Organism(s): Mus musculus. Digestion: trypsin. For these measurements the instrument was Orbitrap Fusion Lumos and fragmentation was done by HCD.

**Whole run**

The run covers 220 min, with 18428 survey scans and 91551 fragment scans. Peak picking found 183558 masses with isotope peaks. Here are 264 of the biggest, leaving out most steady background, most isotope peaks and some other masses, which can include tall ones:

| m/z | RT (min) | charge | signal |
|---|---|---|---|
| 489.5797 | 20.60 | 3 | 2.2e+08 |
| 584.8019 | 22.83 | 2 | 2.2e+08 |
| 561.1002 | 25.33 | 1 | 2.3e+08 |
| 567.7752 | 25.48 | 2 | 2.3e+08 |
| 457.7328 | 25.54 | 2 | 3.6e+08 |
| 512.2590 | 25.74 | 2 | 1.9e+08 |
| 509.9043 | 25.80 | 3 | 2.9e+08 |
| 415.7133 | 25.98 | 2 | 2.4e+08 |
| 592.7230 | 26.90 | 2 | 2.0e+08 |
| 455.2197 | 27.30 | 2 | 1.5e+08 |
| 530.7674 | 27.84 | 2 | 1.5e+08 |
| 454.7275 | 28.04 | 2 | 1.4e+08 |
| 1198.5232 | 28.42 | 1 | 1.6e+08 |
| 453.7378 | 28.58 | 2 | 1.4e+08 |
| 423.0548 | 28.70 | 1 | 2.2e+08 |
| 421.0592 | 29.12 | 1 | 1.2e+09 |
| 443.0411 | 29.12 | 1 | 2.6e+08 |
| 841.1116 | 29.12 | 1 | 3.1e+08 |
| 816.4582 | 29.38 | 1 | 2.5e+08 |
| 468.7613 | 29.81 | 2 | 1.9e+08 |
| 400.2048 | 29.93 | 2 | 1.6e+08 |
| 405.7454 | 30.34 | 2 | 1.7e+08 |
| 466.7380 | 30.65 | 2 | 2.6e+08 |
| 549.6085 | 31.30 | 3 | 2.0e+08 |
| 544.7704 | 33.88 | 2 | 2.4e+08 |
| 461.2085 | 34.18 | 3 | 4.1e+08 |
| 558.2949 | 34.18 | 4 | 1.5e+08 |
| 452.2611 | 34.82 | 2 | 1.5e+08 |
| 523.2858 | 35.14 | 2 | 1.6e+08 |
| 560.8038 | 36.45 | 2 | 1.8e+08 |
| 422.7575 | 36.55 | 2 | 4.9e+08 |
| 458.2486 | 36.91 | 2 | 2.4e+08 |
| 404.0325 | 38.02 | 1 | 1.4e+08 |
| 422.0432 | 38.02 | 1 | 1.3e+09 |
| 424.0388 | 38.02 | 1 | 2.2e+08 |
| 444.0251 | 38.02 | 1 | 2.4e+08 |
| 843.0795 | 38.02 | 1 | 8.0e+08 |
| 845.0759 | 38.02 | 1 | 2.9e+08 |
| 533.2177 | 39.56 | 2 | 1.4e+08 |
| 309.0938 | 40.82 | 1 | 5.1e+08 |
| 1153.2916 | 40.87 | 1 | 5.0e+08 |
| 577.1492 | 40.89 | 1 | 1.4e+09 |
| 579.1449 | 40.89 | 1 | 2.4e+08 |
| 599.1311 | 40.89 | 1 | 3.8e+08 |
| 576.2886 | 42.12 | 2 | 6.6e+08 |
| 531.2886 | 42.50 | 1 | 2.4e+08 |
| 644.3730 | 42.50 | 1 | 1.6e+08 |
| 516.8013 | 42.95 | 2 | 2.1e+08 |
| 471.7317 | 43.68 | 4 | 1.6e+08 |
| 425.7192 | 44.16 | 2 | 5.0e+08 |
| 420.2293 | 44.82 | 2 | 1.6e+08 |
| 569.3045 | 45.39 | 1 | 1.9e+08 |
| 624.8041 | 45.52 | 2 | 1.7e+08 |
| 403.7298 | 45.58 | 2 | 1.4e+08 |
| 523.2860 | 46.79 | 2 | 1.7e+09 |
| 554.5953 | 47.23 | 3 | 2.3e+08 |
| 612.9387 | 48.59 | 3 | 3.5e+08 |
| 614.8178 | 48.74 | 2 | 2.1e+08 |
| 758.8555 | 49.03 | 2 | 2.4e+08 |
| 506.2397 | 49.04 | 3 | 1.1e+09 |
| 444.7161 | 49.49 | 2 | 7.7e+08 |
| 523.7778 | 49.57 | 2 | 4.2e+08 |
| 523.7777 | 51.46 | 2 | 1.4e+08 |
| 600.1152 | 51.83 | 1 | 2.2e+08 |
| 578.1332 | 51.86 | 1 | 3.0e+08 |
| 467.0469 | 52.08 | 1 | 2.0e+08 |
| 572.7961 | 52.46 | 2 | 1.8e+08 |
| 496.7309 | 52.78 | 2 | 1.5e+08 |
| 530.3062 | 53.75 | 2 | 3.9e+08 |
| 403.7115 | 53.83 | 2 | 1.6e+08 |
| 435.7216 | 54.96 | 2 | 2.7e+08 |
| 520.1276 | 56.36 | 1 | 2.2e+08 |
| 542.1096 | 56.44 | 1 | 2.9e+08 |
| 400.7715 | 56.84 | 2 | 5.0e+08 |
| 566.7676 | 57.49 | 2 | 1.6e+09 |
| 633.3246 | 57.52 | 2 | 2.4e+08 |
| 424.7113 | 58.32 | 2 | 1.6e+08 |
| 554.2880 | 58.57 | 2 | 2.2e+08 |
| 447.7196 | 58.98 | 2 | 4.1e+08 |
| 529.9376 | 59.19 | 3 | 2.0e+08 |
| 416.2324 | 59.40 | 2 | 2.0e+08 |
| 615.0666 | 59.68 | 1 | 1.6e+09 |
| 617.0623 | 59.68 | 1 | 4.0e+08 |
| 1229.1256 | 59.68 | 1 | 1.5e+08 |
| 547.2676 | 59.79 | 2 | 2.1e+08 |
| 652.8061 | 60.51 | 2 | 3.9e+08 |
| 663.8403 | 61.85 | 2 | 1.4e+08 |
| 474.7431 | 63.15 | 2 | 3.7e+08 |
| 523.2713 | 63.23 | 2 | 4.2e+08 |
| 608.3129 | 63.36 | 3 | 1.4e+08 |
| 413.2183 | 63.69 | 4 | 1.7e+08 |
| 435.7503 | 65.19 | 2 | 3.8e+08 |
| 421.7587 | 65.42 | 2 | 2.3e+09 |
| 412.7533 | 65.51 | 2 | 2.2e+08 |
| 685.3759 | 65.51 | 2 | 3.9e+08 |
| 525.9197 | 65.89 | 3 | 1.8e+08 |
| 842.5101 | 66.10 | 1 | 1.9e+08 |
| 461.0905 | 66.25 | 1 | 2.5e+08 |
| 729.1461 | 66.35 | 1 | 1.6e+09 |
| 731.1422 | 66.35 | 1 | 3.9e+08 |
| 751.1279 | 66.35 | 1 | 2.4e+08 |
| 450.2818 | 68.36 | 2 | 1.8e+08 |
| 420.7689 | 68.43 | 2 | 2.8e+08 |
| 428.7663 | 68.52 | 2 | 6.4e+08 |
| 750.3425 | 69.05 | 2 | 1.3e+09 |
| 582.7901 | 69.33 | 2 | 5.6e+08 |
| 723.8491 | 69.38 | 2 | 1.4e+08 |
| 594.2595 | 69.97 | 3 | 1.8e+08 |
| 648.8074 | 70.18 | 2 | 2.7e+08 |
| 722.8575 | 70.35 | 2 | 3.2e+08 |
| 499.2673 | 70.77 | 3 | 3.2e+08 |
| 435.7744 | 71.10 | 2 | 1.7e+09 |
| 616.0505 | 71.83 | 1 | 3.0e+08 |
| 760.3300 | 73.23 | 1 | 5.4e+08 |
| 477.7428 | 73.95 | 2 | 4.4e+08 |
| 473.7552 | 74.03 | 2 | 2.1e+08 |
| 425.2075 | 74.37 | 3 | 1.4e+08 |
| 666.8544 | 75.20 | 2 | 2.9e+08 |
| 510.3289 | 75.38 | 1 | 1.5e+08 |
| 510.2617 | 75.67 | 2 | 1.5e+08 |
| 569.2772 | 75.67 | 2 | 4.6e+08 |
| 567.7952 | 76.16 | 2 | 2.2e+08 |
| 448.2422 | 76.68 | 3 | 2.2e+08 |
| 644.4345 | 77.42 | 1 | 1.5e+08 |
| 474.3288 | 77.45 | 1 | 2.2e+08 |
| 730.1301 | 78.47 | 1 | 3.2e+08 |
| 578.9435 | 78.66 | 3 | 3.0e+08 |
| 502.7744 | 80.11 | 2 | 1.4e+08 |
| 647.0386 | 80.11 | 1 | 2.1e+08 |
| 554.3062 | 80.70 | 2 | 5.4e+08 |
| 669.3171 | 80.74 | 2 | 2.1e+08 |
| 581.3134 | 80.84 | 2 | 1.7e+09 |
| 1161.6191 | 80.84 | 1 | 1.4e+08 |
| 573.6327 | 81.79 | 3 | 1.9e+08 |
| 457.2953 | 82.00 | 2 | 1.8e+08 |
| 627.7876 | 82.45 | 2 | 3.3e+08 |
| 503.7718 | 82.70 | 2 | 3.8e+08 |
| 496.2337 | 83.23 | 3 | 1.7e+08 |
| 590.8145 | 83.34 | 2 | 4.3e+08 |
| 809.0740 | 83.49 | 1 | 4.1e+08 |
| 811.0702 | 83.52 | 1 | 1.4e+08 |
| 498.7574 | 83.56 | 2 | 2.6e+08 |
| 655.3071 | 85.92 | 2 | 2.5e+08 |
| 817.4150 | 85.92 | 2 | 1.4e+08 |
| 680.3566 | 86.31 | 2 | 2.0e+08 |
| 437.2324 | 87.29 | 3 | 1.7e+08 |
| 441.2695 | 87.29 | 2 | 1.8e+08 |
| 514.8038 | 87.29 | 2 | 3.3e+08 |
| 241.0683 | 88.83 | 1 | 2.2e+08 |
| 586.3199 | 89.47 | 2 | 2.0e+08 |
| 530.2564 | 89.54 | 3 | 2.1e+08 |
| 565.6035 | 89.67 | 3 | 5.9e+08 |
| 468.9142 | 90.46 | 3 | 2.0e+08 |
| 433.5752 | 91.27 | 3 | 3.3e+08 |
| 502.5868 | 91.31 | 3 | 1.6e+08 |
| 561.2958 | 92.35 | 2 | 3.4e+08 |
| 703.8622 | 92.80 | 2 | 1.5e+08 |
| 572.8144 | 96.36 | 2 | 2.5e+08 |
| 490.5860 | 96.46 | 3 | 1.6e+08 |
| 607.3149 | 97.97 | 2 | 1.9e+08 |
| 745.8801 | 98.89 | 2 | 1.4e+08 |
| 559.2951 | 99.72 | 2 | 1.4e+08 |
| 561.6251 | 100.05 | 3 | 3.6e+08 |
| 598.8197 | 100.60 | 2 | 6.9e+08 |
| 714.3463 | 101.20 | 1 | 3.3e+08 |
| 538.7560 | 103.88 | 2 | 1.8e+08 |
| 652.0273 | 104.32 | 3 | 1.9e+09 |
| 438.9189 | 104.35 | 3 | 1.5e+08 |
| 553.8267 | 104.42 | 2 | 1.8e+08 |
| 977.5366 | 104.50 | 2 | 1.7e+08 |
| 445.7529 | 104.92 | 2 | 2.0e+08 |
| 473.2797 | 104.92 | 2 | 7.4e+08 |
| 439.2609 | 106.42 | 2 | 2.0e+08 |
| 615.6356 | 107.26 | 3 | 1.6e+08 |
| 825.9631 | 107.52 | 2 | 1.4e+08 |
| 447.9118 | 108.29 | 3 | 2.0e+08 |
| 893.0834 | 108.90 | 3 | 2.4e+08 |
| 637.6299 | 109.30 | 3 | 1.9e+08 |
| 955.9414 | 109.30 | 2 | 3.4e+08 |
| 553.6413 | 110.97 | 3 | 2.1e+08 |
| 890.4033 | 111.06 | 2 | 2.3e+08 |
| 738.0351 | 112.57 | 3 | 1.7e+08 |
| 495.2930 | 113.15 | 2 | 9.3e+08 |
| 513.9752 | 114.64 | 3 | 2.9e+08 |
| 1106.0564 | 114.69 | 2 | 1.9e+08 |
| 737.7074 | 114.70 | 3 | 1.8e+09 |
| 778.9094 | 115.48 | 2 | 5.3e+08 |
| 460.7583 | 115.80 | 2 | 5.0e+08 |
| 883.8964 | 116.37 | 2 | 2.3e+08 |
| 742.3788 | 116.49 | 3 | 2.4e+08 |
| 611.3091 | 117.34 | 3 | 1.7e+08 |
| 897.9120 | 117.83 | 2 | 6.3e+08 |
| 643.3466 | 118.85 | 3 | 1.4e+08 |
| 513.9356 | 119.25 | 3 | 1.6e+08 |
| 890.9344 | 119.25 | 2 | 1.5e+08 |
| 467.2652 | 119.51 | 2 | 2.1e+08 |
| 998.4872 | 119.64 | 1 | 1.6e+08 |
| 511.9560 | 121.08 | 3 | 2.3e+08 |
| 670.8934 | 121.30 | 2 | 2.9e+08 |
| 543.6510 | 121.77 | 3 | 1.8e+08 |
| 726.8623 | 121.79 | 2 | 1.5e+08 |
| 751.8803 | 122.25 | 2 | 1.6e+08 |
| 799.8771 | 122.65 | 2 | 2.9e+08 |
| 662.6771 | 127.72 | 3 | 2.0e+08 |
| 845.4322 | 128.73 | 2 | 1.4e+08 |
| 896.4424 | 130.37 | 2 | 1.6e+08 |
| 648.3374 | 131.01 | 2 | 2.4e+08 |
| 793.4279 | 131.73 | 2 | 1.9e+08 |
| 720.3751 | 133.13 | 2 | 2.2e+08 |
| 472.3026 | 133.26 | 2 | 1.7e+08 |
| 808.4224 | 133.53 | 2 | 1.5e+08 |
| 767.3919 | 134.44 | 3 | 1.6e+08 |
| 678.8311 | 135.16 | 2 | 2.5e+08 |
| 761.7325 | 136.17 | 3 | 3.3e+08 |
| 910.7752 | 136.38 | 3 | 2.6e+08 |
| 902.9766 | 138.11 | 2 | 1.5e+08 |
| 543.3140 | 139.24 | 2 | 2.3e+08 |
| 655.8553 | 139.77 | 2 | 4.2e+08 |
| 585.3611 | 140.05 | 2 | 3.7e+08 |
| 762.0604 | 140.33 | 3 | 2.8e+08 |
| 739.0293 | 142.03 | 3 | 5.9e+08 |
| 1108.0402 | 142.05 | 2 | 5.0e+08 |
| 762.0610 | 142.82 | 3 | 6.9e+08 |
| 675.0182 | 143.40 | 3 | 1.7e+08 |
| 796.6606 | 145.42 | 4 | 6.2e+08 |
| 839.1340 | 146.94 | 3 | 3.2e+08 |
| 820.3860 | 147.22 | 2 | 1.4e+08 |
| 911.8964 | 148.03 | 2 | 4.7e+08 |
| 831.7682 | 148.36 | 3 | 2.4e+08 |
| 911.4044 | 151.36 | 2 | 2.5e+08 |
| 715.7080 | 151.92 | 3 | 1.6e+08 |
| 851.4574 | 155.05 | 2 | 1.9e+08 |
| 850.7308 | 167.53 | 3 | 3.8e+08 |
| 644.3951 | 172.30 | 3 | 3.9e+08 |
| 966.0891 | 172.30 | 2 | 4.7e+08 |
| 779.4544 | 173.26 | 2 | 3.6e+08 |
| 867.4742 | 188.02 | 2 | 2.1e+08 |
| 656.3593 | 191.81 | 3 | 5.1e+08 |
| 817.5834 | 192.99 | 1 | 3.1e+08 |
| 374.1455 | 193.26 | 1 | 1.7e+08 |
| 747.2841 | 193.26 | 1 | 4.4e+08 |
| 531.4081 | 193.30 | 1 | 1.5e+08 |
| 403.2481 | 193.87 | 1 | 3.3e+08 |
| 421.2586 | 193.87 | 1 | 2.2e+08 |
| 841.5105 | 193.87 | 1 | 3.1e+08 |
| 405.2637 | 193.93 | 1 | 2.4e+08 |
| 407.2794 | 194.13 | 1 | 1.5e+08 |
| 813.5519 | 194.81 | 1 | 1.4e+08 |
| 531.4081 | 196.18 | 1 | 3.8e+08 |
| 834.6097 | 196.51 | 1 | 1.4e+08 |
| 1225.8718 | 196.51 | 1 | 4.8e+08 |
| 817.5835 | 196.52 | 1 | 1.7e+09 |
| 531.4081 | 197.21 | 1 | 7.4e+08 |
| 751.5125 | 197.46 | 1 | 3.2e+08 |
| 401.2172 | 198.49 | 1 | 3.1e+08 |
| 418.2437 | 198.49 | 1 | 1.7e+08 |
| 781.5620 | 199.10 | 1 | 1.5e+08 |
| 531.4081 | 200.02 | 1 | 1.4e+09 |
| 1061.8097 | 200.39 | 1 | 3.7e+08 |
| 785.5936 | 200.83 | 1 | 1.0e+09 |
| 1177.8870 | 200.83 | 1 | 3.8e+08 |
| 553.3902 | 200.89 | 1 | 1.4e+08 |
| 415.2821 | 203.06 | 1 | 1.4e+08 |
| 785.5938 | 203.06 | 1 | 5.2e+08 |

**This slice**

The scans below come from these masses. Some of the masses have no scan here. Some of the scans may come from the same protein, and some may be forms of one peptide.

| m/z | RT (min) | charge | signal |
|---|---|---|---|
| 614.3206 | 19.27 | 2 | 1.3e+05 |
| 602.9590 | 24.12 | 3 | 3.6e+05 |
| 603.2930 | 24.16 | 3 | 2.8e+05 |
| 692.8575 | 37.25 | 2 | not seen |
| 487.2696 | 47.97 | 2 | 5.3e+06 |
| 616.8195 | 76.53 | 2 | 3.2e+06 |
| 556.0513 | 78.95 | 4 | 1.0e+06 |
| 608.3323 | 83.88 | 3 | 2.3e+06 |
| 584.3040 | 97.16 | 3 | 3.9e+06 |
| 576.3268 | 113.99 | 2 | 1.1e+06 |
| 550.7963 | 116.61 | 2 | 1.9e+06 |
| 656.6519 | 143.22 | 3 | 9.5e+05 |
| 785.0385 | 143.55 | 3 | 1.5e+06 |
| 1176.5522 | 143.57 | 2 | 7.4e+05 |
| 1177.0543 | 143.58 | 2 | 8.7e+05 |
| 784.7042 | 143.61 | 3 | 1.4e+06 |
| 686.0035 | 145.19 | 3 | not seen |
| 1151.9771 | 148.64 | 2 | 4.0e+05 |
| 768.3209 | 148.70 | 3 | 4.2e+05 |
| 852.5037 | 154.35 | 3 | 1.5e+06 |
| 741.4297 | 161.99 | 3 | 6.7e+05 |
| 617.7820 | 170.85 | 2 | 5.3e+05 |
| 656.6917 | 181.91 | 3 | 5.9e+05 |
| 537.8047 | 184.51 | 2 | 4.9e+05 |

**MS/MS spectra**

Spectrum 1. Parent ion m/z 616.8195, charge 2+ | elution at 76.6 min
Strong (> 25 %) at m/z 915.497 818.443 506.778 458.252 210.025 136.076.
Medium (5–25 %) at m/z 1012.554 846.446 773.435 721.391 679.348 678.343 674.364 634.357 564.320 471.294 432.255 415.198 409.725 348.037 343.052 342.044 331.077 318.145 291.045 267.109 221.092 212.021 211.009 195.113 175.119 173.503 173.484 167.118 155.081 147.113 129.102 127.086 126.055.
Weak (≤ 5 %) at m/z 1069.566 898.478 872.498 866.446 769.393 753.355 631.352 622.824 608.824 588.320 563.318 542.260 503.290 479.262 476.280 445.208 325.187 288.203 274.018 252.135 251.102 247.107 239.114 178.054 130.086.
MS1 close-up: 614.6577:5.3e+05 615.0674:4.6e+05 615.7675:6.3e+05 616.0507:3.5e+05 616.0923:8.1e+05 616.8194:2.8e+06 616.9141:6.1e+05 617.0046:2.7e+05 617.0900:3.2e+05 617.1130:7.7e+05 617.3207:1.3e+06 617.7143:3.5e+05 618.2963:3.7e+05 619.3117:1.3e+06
Sequences that fit:
- YGPPPSYPNLK: almost certain
Annotated peaks: y(1) = 147.113, y(4) = 471.294, y(5) = 634.357, y(6) = 721.391, y(7) = 818.443, y(7)(2+) = 409.725, y(8) = 915.497, y(8)(2+) = 458.252, y(9) = 1012.554, y(9)(2+) = 506.778, y(10) = 1069.566, b(2) = 221.092, b(3) = 318.145, b(4) = 415.198, y(1)-H2O = 129.102, y(1)-NH3 = 130.086, int. GP-CO = 127.086, int. GP = 155.081, int. PP-CO = 167.118, int. PP = 195.113, int. SY = 251.102, int. GPP = 252.135, int. PNL = 325.187, int. PPSY = 445.208, int. PPPSY = 542.260, immonium Y = 136.076

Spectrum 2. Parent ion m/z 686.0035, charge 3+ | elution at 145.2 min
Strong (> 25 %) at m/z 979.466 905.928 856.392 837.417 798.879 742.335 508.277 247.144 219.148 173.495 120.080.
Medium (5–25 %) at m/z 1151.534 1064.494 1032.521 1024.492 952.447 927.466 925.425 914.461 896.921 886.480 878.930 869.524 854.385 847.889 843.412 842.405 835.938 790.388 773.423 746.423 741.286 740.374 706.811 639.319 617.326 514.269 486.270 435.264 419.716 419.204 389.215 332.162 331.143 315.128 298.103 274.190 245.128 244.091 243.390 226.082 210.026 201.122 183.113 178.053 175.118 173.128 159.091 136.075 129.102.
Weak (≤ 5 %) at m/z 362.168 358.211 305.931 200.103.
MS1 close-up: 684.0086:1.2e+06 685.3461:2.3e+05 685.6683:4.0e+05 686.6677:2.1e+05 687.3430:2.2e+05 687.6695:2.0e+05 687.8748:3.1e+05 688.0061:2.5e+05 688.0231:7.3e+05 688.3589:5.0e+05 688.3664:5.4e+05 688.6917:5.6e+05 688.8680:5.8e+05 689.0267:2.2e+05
Sequences that fit:
- ISSPFLQMAQDPTMPTYK isolated at M+1: highly likely
Annotated peaks: y(4) = 508.277, y(5) = 639.319, y(6) = 740.374, y(7) = 837.417, y(7)(2+) = 419.204, y(8) = 952.447, y(10) = 1151.534, b(2) = 201.122, b(7) = 773.423, y(1)-H2O = 129.102, y(6)-NH3(2+) = 362.168, b(2)-H2O = 183.113, b(5)-H2O = 514.269, a(2) = 173.128, int. AQD = 315.128, int. QMA = 331.143, int. SPF = 332.162, int. PFL = 358.211, int. PFLQ = 486.270, immonium F = 120.080, immonium Y = 136.075

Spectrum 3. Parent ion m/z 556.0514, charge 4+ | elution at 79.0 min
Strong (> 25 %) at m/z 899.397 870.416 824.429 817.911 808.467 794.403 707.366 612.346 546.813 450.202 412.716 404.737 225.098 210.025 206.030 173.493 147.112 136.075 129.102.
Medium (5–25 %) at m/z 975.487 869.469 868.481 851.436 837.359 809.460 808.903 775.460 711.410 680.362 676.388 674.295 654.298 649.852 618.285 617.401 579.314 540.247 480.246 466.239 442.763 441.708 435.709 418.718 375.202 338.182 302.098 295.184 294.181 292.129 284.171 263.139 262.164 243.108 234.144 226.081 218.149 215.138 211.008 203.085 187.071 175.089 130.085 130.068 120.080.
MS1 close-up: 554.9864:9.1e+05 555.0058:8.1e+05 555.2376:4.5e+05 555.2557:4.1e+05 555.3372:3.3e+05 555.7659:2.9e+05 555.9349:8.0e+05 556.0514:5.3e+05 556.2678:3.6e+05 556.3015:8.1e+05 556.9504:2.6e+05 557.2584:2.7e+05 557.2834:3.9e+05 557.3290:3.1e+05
Sequences that fit:
- KVDKQTALLDADDPVSQLHK: highly likely
Annotated peaks: y(1) = 147.112, y(2) = 284.171, y(5) = 612.346, y(6) = 711.410, y(7) = 808.467, y(7)(2+) = 404.737, b(8)(2+) = 442.763, b(12)(2+) = 649.852, b(13)(2+) = 707.366, y(1)-H2O = 129.102, y(1)-NH3 = 130.085

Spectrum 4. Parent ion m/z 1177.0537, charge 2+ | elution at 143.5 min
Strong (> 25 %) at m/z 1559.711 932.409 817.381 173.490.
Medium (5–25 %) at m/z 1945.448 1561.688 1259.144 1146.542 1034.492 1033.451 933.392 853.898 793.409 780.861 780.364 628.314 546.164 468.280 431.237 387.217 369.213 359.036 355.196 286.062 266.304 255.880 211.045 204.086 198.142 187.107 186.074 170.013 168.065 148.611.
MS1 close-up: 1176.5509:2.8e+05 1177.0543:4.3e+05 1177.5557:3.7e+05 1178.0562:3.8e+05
Sequences that fit:
- SVLSVC[Carbamidomethyl]FPGC[Carbamidomethyl]VLTN[Deamidated]GEAEQQR isolated at M+1: more likely than not
Annotated peaks: y(3) = 431.237, y(7) = 817.381, y(8) = 932.409, y(9) = 1033.451, y(10) = 1146.542, y(14) = 1559.711, y(14)(2+) = 780.364, y(15)(2+) = 853.898, b(2) = 187.107, b(4) = 387.217, b(4)-H2O = 369.213, b(5)-H2O = 468.280, b(6)-H2O = 628.314, y(14)(2+) isotope = 780.861

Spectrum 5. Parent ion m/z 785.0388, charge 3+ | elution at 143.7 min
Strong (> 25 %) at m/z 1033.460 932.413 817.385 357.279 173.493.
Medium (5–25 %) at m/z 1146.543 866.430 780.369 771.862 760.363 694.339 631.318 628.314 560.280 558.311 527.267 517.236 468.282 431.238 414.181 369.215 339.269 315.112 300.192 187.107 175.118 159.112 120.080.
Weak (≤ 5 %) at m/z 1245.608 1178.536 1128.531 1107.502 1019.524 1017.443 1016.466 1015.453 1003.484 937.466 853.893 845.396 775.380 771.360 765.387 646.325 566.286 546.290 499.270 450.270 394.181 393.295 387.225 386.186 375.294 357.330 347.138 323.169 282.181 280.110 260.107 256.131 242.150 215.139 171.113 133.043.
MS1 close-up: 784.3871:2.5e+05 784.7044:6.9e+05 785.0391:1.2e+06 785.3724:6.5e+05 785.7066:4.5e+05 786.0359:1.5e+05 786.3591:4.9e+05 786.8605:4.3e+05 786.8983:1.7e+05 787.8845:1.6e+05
Sequences that fit:
- SVLSVC[Carbamidomethyl]FPGC[Carbamidomethyl]VLTN[Deamidated]GEAEQQR isolated at M+1: highly likely
Annotated peaks: y(1) = 175.118, y(3) = 431.238, y(4) = 560.280, y(5) = 631.318, y(6) = 760.363, y(7) = 817.385, y(8) = 932.413, y(9) = 1033.460, y(9)(2+) = 517.236, y(10) = 1146.543, y(11) = 1245.608, y(14)(2+) = 780.369, y(15)(2+) = 853.893, b(2) = 187.107, b(3) = 300.192, b(4) = 387.225, b(6) = 646.325, b(10) = 1107.502, y(9)-H2O = 1015.453, y(10)-H2O = 1128.531, y(14)-H2O(2+) = 771.360, y(14)-NH3(2+) = 771.862, y(15)-NH3(2+) = 845.396, b(3)-H2O = 282.181, b(4)-H2O = 369.215, b(5)-H2O = 468.282, b(6)-H2O = 628.314, b(7)-H2O = 775.380, a(2) = 159.112, int. LT = 215.139, int. VC[Carbamidomethyl] = 260.107, int. PGC[Carbamidomethyl] = 315.112, int. SVC[Carbamidomethyl] = 347.138, int. PGC[Carbamidomethyl]V = 414.181, int. PGC[Carbamidomethyl]VL = 527.267, immonium F = 120.080, immonium C(cam) = 133.043

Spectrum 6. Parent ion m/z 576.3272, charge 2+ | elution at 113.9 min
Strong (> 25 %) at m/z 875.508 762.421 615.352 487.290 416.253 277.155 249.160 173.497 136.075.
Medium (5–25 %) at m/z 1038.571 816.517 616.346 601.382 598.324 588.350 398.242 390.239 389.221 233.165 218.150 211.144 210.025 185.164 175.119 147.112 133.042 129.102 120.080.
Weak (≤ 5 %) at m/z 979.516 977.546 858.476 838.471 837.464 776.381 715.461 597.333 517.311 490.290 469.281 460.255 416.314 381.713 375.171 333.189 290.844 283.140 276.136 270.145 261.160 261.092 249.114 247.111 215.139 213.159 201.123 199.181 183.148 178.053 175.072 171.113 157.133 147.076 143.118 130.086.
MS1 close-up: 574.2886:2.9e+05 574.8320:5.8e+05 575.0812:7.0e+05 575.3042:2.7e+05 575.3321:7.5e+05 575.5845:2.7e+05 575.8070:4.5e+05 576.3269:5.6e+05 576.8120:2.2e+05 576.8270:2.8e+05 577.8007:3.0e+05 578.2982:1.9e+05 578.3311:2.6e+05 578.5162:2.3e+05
Sequences that fit:
- LYLFQAPTAK: almost certain
Annotated peaks: y(1) = 147.112, y(2) = 218.150, y(4) = 416.253, y(5) = 487.290, y(6) = 615.352, y(7) = 762.421, y(7)(2+) = 381.713, y(8) = 875.508, y(9) = 1038.571, b(2) = 277.155, b(3) = 390.239, y(1)-H2O = 129.102, y(1)-NH3 = 130.086, y(2)-NH3 = 201.123, y(4)-H2O = 398.242, y(5)-H2O = 469.281, y(6)-H2O = 597.333, y(6)-NH3 = 598.324, y(8)-NH3 = 858.476, a(2) = 249.160, int. LF-CO = 233.165, int. LF = 261.160, int. APT = 270.145, int. FQ = 276.136, int. LFQ = 389.221, int. LFQA = 460.255, immonium F = 120.080, immonium Y = 136.075

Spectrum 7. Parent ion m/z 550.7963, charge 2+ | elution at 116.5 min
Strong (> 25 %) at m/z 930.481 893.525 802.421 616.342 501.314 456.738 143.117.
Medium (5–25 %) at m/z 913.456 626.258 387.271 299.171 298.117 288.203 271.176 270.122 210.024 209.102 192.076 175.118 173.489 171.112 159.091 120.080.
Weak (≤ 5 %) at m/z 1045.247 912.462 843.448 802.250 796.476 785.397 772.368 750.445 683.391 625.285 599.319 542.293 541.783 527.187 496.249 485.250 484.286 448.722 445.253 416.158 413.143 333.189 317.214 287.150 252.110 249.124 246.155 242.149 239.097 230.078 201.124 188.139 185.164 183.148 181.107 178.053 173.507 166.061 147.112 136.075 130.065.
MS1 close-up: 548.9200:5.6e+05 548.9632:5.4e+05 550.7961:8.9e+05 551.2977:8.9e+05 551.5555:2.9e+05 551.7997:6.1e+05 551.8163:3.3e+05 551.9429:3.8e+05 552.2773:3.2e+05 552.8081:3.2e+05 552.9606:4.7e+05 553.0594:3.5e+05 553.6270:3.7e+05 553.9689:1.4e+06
Sequences that fit:
- GLQWDNVLR: almost certain
Annotated peaks: y(1) = 175.118, y(2) = 288.203, y(3) = 387.271, y(4) = 501.314, y(5) = 616.342, y(6) = 802.421, y(7) = 930.481, b(2) = 171.112, b(3) = 299.171, b(4) = 485.250, y(4)-NH3 = 484.286, y(5)-NH3 = 599.319, y(6)-NH3 = 785.397, y(7)-H2O = 912.462, y(7)-NH3 = 913.456, y(7)-H2O(2+) = 456.738, a(2) = 143.117, a(3) = 271.176, int. DN = 230.078, int. LQ = 242.149, int. WDN = 416.158, immonium W = 159.091

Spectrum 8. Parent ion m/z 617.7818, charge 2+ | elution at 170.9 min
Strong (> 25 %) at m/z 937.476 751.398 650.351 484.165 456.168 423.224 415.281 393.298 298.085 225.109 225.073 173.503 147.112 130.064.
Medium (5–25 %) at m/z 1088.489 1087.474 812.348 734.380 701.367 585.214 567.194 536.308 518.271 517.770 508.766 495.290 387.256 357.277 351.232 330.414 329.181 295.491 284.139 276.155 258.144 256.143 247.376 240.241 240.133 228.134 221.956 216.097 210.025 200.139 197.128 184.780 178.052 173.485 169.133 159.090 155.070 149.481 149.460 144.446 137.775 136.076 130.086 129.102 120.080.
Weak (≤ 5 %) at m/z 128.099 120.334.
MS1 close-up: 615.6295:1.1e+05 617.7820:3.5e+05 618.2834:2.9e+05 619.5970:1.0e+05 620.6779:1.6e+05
Sequences that fit:
- C[Pyro-carbamidomethyl]GPWTNLFEK: more likely than not
Annotated peaks: y(1) = 147.112, y(2) = 276.155, y(3) = 423.224, y(4) = 536.308, y(5) = 650.351, y(6) = 751.398, y(7) = 937.476, y(8)(2+) = 517.770, b(3) = 298.085, b(4) = 484.165, b(5) = 585.214, y(1)-H2O = 129.102, y(1)-NH3 = 130.086, y(2)-H2O = 258.144, y(6)-NH3 = 734.380, y(8)-H2O(2+) = 508.766, a(4) = 456.168, int. NL-CO = 200.139, int. TN = 216.097, int. NL = 228.134, int. PW-CO = 256.143, int. PW = 284.139, int. TNL = 329.181, immonium F = 120.080, immonium W = 159.090

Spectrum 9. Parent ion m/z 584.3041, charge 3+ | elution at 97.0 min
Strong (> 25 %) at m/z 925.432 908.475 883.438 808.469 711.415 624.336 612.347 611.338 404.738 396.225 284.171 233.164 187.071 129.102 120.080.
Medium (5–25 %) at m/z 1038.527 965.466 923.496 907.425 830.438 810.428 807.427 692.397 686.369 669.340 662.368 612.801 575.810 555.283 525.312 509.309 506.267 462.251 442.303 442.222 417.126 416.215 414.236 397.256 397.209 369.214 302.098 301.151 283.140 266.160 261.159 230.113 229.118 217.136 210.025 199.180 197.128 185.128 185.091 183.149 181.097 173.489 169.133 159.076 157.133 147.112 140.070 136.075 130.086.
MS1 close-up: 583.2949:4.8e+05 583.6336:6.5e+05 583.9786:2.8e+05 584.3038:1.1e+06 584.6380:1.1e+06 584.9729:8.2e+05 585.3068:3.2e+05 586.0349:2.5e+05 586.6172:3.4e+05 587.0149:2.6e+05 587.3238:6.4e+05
Compared with scan 3, this peptide measures about 470.29 Da lighter. The peaks in common include that scan's y(1), y(2), y(5), y(6), y(7) and y(7)(2+).
Sequences that fit:
- QTALLDADDPVSQLHK: almost certain
Annotated peaks: y(1) = 147.112, y(2) = 284.171, y(3) = 397.256, y(4) = 525.312, y(5) = 612.347, y(6) = 711.415, y(7) = 808.469, y(7)(2+) = 404.738, y(8) = 923.496, y(8)(2+) = 462.251, y(9) = 1038.527, y(10)(2+) = 555.283, y(11)(2+) = 612.801, y(12)(2+) = 669.340, b(2) = 230.113, b(3) = 301.151, b(4) = 414.236, y(1)-H2O = 129.102, y(1)-NH3 = 130.086, y(2)-H2O = 266.160, b(3)-H2O = 283.140, b(4)-H2O = 396.225, b(4)-NH3 = 397.209, b(5)-H2O = 509.309, b(6)-H2O = 624.336, b(9)-H2O = 925.432, int. AL-CO = 157.133, int. DA-CO = 159.076, int. PV-CO = 169.133, int. AL = 185.128, int. DA = 187.071, int. PV = 197.128, int. LD = 229.118, int. DAD = 302.098, int. DADD = 417.126

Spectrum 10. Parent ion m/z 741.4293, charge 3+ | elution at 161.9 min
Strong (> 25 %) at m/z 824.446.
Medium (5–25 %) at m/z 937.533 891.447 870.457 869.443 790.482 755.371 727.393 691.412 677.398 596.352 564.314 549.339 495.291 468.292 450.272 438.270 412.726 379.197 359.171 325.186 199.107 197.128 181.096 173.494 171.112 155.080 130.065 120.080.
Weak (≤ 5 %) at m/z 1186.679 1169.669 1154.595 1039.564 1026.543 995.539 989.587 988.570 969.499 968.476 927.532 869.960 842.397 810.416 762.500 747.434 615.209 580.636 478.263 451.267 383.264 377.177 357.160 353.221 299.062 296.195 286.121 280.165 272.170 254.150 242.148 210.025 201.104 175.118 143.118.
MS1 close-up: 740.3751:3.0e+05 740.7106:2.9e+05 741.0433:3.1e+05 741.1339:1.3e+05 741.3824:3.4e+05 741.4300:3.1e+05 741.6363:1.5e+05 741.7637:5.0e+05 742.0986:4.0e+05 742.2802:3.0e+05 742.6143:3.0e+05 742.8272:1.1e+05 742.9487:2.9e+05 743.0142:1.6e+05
Sequences that fit:
- VAAPVGPVVPTPTVLPMGAPVPR: almost certain
Annotated peaks: y(1) = 175.118, y(2) = 272.170, y(4) = 468.292, y(6) = 596.352, y(7) = 727.393, y(8) = 824.446, y(8)(2+) = 412.726, y(9) = 937.533, b(2) = 171.112, b(3) = 242.148, b(5) = 438.270, b(6) = 495.291, b(8) = 691.412, b(9) = 790.482, b(11) = 988.570, b(13) = 1186.679, y(4)-NH3 = 451.267, a(2) = 143.118, int. GP = 155.080, int. PT-H2O = 181.096, int. PV = 197.128, int. PT = 199.107, int. PVG = 254.150, int. PMG = 286.121, int. PVV = 296.195, int. APVG = 325.186, int. PMGA = 357.160, int. PVGPV = 450.272, int. PVGPVV = 549.339

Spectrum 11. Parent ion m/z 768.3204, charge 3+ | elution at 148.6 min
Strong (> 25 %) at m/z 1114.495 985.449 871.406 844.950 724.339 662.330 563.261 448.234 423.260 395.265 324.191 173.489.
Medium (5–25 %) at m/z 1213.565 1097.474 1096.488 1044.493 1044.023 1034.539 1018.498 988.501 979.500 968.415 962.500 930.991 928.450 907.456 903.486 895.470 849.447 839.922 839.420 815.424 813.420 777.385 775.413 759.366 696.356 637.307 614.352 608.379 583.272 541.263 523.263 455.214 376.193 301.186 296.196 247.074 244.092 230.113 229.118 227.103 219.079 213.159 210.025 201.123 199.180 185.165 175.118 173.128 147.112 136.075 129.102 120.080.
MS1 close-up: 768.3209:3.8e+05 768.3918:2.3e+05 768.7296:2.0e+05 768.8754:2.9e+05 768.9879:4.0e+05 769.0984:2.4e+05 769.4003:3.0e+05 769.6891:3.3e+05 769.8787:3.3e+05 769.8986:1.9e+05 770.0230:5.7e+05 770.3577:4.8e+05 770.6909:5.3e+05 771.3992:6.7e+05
Sequences that fit:
- DMYEC[Carbamidomethyl]SC[Carbamidomethyl]PELDQLVDIC[Carbamidomethyl]R: almost certain
Annotated peaks: y(1) = 175.118, y(3) = 448.234, y(4) = 563.261, y(5) = 662.330, y(6) = 775.413, y(8) = 1018.498, y(12)(2+) = 759.366, b(2) = 247.074, a(2) = 219.079, immonium Y = 136.075

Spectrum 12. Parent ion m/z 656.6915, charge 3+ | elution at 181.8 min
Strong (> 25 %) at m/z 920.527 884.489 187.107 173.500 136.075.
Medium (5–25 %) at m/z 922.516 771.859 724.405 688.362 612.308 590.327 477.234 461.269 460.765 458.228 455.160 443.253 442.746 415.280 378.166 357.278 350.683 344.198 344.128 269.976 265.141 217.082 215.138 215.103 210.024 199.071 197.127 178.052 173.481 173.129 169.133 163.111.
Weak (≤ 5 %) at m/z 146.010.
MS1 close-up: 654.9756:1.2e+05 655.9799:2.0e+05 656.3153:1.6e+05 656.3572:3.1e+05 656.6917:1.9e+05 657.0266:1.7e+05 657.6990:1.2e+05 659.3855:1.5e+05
Sequences that fit: unassigned

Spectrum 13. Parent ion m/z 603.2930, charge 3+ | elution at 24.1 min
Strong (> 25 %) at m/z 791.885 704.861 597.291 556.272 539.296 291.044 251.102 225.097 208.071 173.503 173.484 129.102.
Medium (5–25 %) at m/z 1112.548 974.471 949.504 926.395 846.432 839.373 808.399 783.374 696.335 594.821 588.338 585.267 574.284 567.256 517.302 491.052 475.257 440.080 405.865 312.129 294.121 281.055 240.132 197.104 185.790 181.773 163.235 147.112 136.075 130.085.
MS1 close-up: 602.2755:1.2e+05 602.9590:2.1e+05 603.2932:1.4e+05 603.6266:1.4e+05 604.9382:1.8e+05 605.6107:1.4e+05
Sequences that fit:
- SHSSPSLHQEEAPTTAK isolated at M+1: almost certain
Annotated peaks: y(1) = 147.112, y(5) = 517.302, y(6) = 588.338, y(8) = 846.432, y(9) = 974.471, y(10)(2+) = 556.272, y(13)(2+) = 704.861, y(15)(2+) = 791.885, b(2) = 225.097, b(3) = 312.129, b(7) = 696.335, y(1)-H2O = 129.102, y(1)-NH3 = 130.085, y(15)-NH3(2+) = 783.374, b(3)-H2O = 294.121, a(2) = 197.104, precursor-NH3(3+) = 597.291

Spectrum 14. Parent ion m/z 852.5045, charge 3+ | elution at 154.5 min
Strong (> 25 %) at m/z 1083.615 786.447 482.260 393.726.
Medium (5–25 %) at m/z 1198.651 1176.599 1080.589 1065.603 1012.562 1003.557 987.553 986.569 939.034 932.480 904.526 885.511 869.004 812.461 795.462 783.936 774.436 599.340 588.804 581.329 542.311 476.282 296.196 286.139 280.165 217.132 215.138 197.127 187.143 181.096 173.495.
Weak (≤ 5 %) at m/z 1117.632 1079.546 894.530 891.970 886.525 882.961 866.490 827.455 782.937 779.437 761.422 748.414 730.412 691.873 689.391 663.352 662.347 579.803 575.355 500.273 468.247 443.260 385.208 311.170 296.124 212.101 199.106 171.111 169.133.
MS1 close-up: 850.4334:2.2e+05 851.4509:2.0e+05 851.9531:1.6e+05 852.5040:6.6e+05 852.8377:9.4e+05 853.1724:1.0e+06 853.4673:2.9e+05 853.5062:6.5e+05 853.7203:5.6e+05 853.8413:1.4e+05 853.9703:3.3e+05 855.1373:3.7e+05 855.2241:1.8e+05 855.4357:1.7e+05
Sequences that fit: no peptide assigned

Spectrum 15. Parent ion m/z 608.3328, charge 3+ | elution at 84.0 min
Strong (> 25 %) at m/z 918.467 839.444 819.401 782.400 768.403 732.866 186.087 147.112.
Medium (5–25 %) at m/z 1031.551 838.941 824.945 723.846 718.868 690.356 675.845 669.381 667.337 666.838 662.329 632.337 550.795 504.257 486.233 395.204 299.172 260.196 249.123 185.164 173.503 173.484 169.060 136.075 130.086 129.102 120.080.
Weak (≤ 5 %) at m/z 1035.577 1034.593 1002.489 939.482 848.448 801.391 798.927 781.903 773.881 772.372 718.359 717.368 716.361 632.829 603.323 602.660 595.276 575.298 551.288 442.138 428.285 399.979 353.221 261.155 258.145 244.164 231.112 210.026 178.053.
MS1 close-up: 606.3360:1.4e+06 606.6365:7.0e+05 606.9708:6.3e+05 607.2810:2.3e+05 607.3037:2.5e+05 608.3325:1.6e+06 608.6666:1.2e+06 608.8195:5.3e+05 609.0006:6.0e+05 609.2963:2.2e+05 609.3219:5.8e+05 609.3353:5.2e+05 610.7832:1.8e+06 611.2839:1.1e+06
Sequences that fit:
- AREEFRPTIYSNVIK: almost certain
Annotated peaks: y(1) = 147.112, y(2) = 260.196, y(9) = 1034.593, y(11)(2+) = 669.381, b(4) = 486.233, b(6)(2+) = 395.204, b(9)(2+) = 550.795, b(10)(2+) = 632.337, b(11)(2+) = 675.845, b(12)(2+) = 732.866, b(13)(2+) = 782.400, b(14)(2+) = 838.941, y(1)-H2O = 129.102, y(1)-NH3 = 130.086, b(6)-NH3 = 772.372, b(11)-H2O(2+) = 666.838, b(11)-NH3(2+) = 667.337, b(13)-NH3(2+) = 773.881, precursor-NH3(3+) = 602.660, immonium F = 120.080, immonium Y = 136.075, b(14)(2+) isotope = 839.444

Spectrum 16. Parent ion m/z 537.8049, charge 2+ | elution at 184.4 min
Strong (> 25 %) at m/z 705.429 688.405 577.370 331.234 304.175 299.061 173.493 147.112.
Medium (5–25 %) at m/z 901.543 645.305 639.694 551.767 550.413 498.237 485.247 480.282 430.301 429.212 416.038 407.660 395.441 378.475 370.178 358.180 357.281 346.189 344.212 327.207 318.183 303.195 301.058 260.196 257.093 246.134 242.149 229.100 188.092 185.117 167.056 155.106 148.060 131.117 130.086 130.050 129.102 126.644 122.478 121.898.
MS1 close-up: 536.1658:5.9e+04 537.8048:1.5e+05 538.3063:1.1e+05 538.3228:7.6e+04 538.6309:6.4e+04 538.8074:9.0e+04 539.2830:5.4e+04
Sequences that fit:
- C[Pyro-carbamidomethyl]ILQFVAIK: more likely than not
Annotated peaks: y(1) = 147.112, y(2) = 260.196, y(3) = 331.234, y(4) = 430.301, y(5) = 577.370, y(6) = 705.429, b(2) = 257.093, b(3) = 370.178, b(4) = 498.237, b(5) = 645.305, y(1)-H2O = 129.102, y(1)-NH3 = 130.086, y(6)-NH3 = 688.405, a(2) = 229.100, int. LQ = 242.149, int. FVA = 318.183

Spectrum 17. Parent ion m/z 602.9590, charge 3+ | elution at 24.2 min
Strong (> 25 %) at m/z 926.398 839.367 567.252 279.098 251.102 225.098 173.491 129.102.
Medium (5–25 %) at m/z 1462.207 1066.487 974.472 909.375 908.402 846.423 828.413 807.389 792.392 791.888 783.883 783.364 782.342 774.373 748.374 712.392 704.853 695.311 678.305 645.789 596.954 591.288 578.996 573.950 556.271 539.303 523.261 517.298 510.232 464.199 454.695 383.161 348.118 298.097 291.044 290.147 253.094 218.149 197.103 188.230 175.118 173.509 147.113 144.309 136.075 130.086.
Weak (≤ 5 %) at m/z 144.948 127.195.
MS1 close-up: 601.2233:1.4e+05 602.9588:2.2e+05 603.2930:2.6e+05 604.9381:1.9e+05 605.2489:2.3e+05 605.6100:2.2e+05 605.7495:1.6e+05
Sequences that fit:
- SHSSPSLHQEEAPTTAK: almost certain
Annotated peaks: y(1) = 147.113, y(2) = 218.149, y(5) = 517.298, y(8) = 846.423, y(9) = 974.472, y(10)(2+) = 556.271, y(13)(2+) = 704.853, y(14)(2+) = 748.374, y(15)(2+) = 791.888, y(16)(3+) = 573.950, b(2) = 225.098, b(12)(2+) = 645.789, y(1)-H2O = 129.102, y(1)-NH3 = 130.086, y(8)-H2O = 828.413, a(2) = 197.103, precursor-H2O(3+) = 596.954, y(15)(2+) isotope = 792.392
Likely also present: DYSGSQGGYDR, 2+, precursor 602.75. Ions: y(1) = 175.118, b(2) = 279.098, y(2) = 290.147, y(4) = 510.232, y(5) = 567.252, y(6) = 695.311, y(7) = 782.342, y(8) = 839.367, y(9) = 926.398

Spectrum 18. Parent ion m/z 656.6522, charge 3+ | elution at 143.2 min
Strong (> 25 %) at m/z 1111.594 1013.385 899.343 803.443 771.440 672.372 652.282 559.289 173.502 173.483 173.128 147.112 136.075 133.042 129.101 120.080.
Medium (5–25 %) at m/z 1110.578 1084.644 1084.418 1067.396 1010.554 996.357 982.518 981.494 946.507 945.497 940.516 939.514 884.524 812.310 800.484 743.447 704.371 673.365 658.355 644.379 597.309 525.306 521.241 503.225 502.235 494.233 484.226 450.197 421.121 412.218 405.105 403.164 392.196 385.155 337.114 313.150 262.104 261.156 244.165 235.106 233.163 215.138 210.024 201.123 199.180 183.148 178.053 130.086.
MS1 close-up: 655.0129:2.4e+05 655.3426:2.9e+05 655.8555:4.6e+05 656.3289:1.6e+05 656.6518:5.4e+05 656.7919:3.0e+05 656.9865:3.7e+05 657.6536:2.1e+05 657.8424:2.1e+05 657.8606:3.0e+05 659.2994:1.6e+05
Sequences that fit:
- LPSGAVFVIANSC[Carbamidomethyl]MEMNK: almost certain
Annotated peaks: y(1) = 147.112, y(2) = 261.156, y(3) = 392.196, y(4) = 521.241, y(5) = 652.282, y(6) = 812.310, y(7) = 899.343, y(8) = 1013.385, y(9) = 1084.418, b(6) = 525.306, b(7) = 672.372, b(8) = 771.440, b(9) = 884.524, y(1)-H2O = 129.101, y(1)-NH3 = 130.086, y(4)-H2O = 503.225, y(8)-NH3 = 996.357, y(9)-NH3 = 1067.396, a(2) = 183.148, a(7) = 644.379, a(8) = 743.447, int. PSGA = 313.150, int. PSGAV = 412.218, int. C[Carbamidomethyl]ME = 421.121, int. PSGAVF = 559.289, immonium F = 120.080, immonium C(cam) = 133.042

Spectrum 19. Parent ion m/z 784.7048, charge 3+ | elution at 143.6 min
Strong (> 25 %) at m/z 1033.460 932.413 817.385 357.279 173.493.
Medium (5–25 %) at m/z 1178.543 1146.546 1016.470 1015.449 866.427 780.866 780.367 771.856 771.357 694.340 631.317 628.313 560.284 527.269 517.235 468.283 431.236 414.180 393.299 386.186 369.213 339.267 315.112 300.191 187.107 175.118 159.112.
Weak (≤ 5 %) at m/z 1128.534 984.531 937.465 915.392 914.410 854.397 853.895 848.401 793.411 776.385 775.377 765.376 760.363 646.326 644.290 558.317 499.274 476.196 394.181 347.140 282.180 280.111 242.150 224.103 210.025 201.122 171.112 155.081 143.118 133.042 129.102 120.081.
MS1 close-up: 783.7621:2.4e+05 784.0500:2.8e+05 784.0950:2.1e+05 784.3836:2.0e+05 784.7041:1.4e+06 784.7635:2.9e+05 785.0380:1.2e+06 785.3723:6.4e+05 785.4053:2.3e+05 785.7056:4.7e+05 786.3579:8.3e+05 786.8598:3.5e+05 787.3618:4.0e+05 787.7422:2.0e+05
Sequences that fit:
- SVLSVC[Carbamidomethyl]FPGC[Carbamidomethyl]VLTN[Deamidated]GEAEQQR: almost certain
Annotated peaks: y(1) = 175.118, y(3) = 431.236, y(4) = 560.284, y(5) = 631.317, y(6) = 760.363, y(7) = 817.385, y(8) = 932.413, y(9) = 1033.460, y(9)(2+) = 517.235, y(10) = 1146.546, y(14)(2+) = 780.367, y(15)(2+) = 853.895, b(2) = 187.107, b(3) = 300.191, b(6) = 646.326, b(7) = 793.411, y(8)-H2O = 914.410, y(8)-NH3 = 915.392, y(9)-H2O = 1015.449, y(10)-H2O = 1128.534, y(14)-H2O(2+) = 771.357, y(14)-NH3(2+) = 771.856, b(3)-H2O = 282.180, b(4)-H2O = 369.213, b(5)-H2O = 468.283, b(6)-H2O = 628.313, b(7)-H2O = 775.377, a(2) = 159.112, int. PG = 155.081, int. LS = 201.122, int. PGC[Carbamidomethyl] = 315.112, int. SVC[Carbamidomethyl] = 347.140, int. PGC[Carbamidomethyl]V = 414.180, int. PGC[Carbamidomethyl]VL = 527.269, immonium F = 120.081, immonium C(cam) = 133.042, y(14)(2+) isotope = 780.866, y(15)(2+) isotope = 854.397

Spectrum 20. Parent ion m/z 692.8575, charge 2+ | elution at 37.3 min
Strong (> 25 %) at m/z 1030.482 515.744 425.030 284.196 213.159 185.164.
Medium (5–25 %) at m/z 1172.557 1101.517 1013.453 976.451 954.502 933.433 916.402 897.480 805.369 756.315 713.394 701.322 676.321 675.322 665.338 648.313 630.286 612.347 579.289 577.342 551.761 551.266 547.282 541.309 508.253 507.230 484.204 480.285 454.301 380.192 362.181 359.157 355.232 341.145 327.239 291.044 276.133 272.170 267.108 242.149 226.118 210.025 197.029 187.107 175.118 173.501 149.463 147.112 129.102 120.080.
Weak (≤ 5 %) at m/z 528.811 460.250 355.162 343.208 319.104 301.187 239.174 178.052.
Sequences that fit:
- VLAAPQEESNAQK: almost certain
Annotated peaks: y(1) = 147.112, y(4) = 460.250, y(5) = 547.282, y(6) = 676.321, y(7) = 805.369, y(8) = 933.433, y(9) = 1030.482, y(9)(2+) = 515.744, y(10) = 1101.517, y(10)(2+) = 551.266, y(11) = 1172.557, b(2) = 213.159, b(3) = 284.196, b(4) = 355.232, y(1)-H2O = 129.102, y(8)-NH3 = 916.402, y(9)-NH3 = 1013.453, y(9)-NH3(2+) = 507.230, a(2) = 185.164, a(4) = 327.239, int. PQ = 226.118, int. PQE = 355.162, int. PQEE = 484.204

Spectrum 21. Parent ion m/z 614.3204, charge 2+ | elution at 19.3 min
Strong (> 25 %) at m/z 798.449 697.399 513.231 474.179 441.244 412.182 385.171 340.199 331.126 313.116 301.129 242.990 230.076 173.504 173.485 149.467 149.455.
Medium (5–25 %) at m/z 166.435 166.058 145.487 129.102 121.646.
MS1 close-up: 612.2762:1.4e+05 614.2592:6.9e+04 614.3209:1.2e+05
Sequences that fit:
- KKSANSVHDEL: about even
Annotated peaks: y(4) = 513.231, b(7)-H2O = 697.399

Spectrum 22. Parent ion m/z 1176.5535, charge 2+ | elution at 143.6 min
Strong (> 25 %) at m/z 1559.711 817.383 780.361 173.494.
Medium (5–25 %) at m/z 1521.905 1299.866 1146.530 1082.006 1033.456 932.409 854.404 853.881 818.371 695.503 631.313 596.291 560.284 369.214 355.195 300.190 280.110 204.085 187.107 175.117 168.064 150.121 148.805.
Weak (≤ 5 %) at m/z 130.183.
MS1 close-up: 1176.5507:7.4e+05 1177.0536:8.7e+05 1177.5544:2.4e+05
The same neutral mass as scan 19, at another charge and at about the same time. Shared peaks include that scan's y(4), y(5), y(7), y(8), y(9), y(10), y(14)(2+) and y(15)(2+).
Sequences that fit:
- SVLSVC[Carbamidomethyl]FPGC[Carbamidomethyl]VLTN[Deamidated]GEAEQQR: almost certain
Annotated peaks: y(1) = 175.117, y(4) = 560.284, y(5) = 631.313, y(7) = 817.383, y(8) = 932.409, y(9) = 1033.456, y(10) = 1146.530, y(14) = 1559.711, y(14)(2+) = 780.361, y(15)(2+) = 853.881, b(2) = 187.107, b(3) = 300.190, b(4)-H2O = 369.214

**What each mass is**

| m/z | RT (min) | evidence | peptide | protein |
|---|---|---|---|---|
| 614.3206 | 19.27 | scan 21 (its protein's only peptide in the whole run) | KKSANSVHDEL (uncertain) | Uggt2, if the peptide is right (rests on one peptide) |
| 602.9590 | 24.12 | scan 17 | SHSSPSLHQEEAPTTAK | Psd4 |
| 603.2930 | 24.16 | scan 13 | SHSSPSLHQEEAPTTAK isolated at M+1 | Psd4 |
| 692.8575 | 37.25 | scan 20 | VLAAPQEESNAQK | Ldah |
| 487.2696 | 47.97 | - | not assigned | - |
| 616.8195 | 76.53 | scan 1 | YGPPPSYPNLK | Sf3b2 |
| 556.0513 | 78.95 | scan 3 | KVDKQTALLDADDPVSQLHK | Rbpj |
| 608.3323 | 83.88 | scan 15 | AREEFRPTIYSNVIK | Gna13 |
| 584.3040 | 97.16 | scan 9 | QTALLDADDPVSQLHK | Rbpj |
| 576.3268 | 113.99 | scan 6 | LYLFQAPTAK | Psd4 |
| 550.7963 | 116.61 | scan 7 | GLQWDNVLR | Galk2 |
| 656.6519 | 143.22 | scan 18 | LPSGAVFVIANSC[Carbamidomethyl]MEMNK | Galk2 |
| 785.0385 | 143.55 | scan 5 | SVLSVC[Carbamidomethyl]FPGC[Carbamidomethyl]VLTN[Deamidated]GEAEQQR isolated at M+1 | Gna13 |
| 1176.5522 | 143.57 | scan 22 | SVLSVC[Carbamidomethyl]FPGC[Carbamidomethyl]VLTN[Deamidated]GEAEQQR | Gna13 |
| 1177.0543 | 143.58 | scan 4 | SVLSVC[Carbamidomethyl]FPGC[Carbamidomethyl]VLTN[Deamidated]GEAEQQR isolated at M+1 (uncertain) | Gna13, if the peptide is right |
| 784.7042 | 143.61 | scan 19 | SVLSVC[Carbamidomethyl]FPGC[Carbamidomethyl]VLTN[Deamidated]GEAEQQR | Gna13 |
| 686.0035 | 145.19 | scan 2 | ISSPFLQMAQDPTMPTYK isolated at M+1 | Psd4 |
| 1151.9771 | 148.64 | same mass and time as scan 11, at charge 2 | DMYEC[Carbamidomethyl]SC[Carbamidomethyl]PELDQLVDIC[Carbamidomethyl]R | Galk2 |
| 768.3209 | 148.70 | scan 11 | DMYEC[Carbamidomethyl]SC[Carbamidomethyl]PELDQLVDIC[Carbamidomethyl]R | Galk2 |
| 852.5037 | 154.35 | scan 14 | not assigned | - |
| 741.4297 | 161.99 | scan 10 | VAAPVGPVVPTPTVLPMGAPVPR | Sf3b2 |
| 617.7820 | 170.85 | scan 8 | C[Pyro-carbamidomethyl]GPWTNLFEK (uncertain) | Ldah, if the peptide is right |
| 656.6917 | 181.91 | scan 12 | not assigned | - |
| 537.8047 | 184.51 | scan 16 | C[Pyro-carbamidomethyl]ILQFVAIK (uncertain) | Nudt9, if the peptide is right |

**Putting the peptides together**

- Scans 1 and 10: 2 peptides of Splicing factor 3B subunit 2 (Sf3b2, Q3UJB0). These scans cover residues 206-228 and 622-632 of its 878 residues.
- Scans 2, 6, 13 and 17: 3 peptides of PH and SEC7 domain-containing protein 4 (Psd4, Q8BLR5). These scans cover residues 712-729, 818-827 and 966-982 of its 1005 residues.
- Scans 3 and 9: 2 peptides of Recombining binding protein suppressor of hairless (Rbpj, P31266). These scans cover residues 292-311 of its 526 residues.
- Scans 5, 15, 19 and 22: 2 peptides of Guanine nucleotide-binding protein subunit alpha-13 (Gna13, P27601). These scans cover residues 9-29 and 80-94 of its 377 residues. Scan 4 may belong here too.
- Scans 7, 11 and 18: 3 peptides of N-acetylgalactosamine kinase (Galk2, Q68FH4). These scans cover residues 217-234, 259-267 and 373-390 of its 458 residues.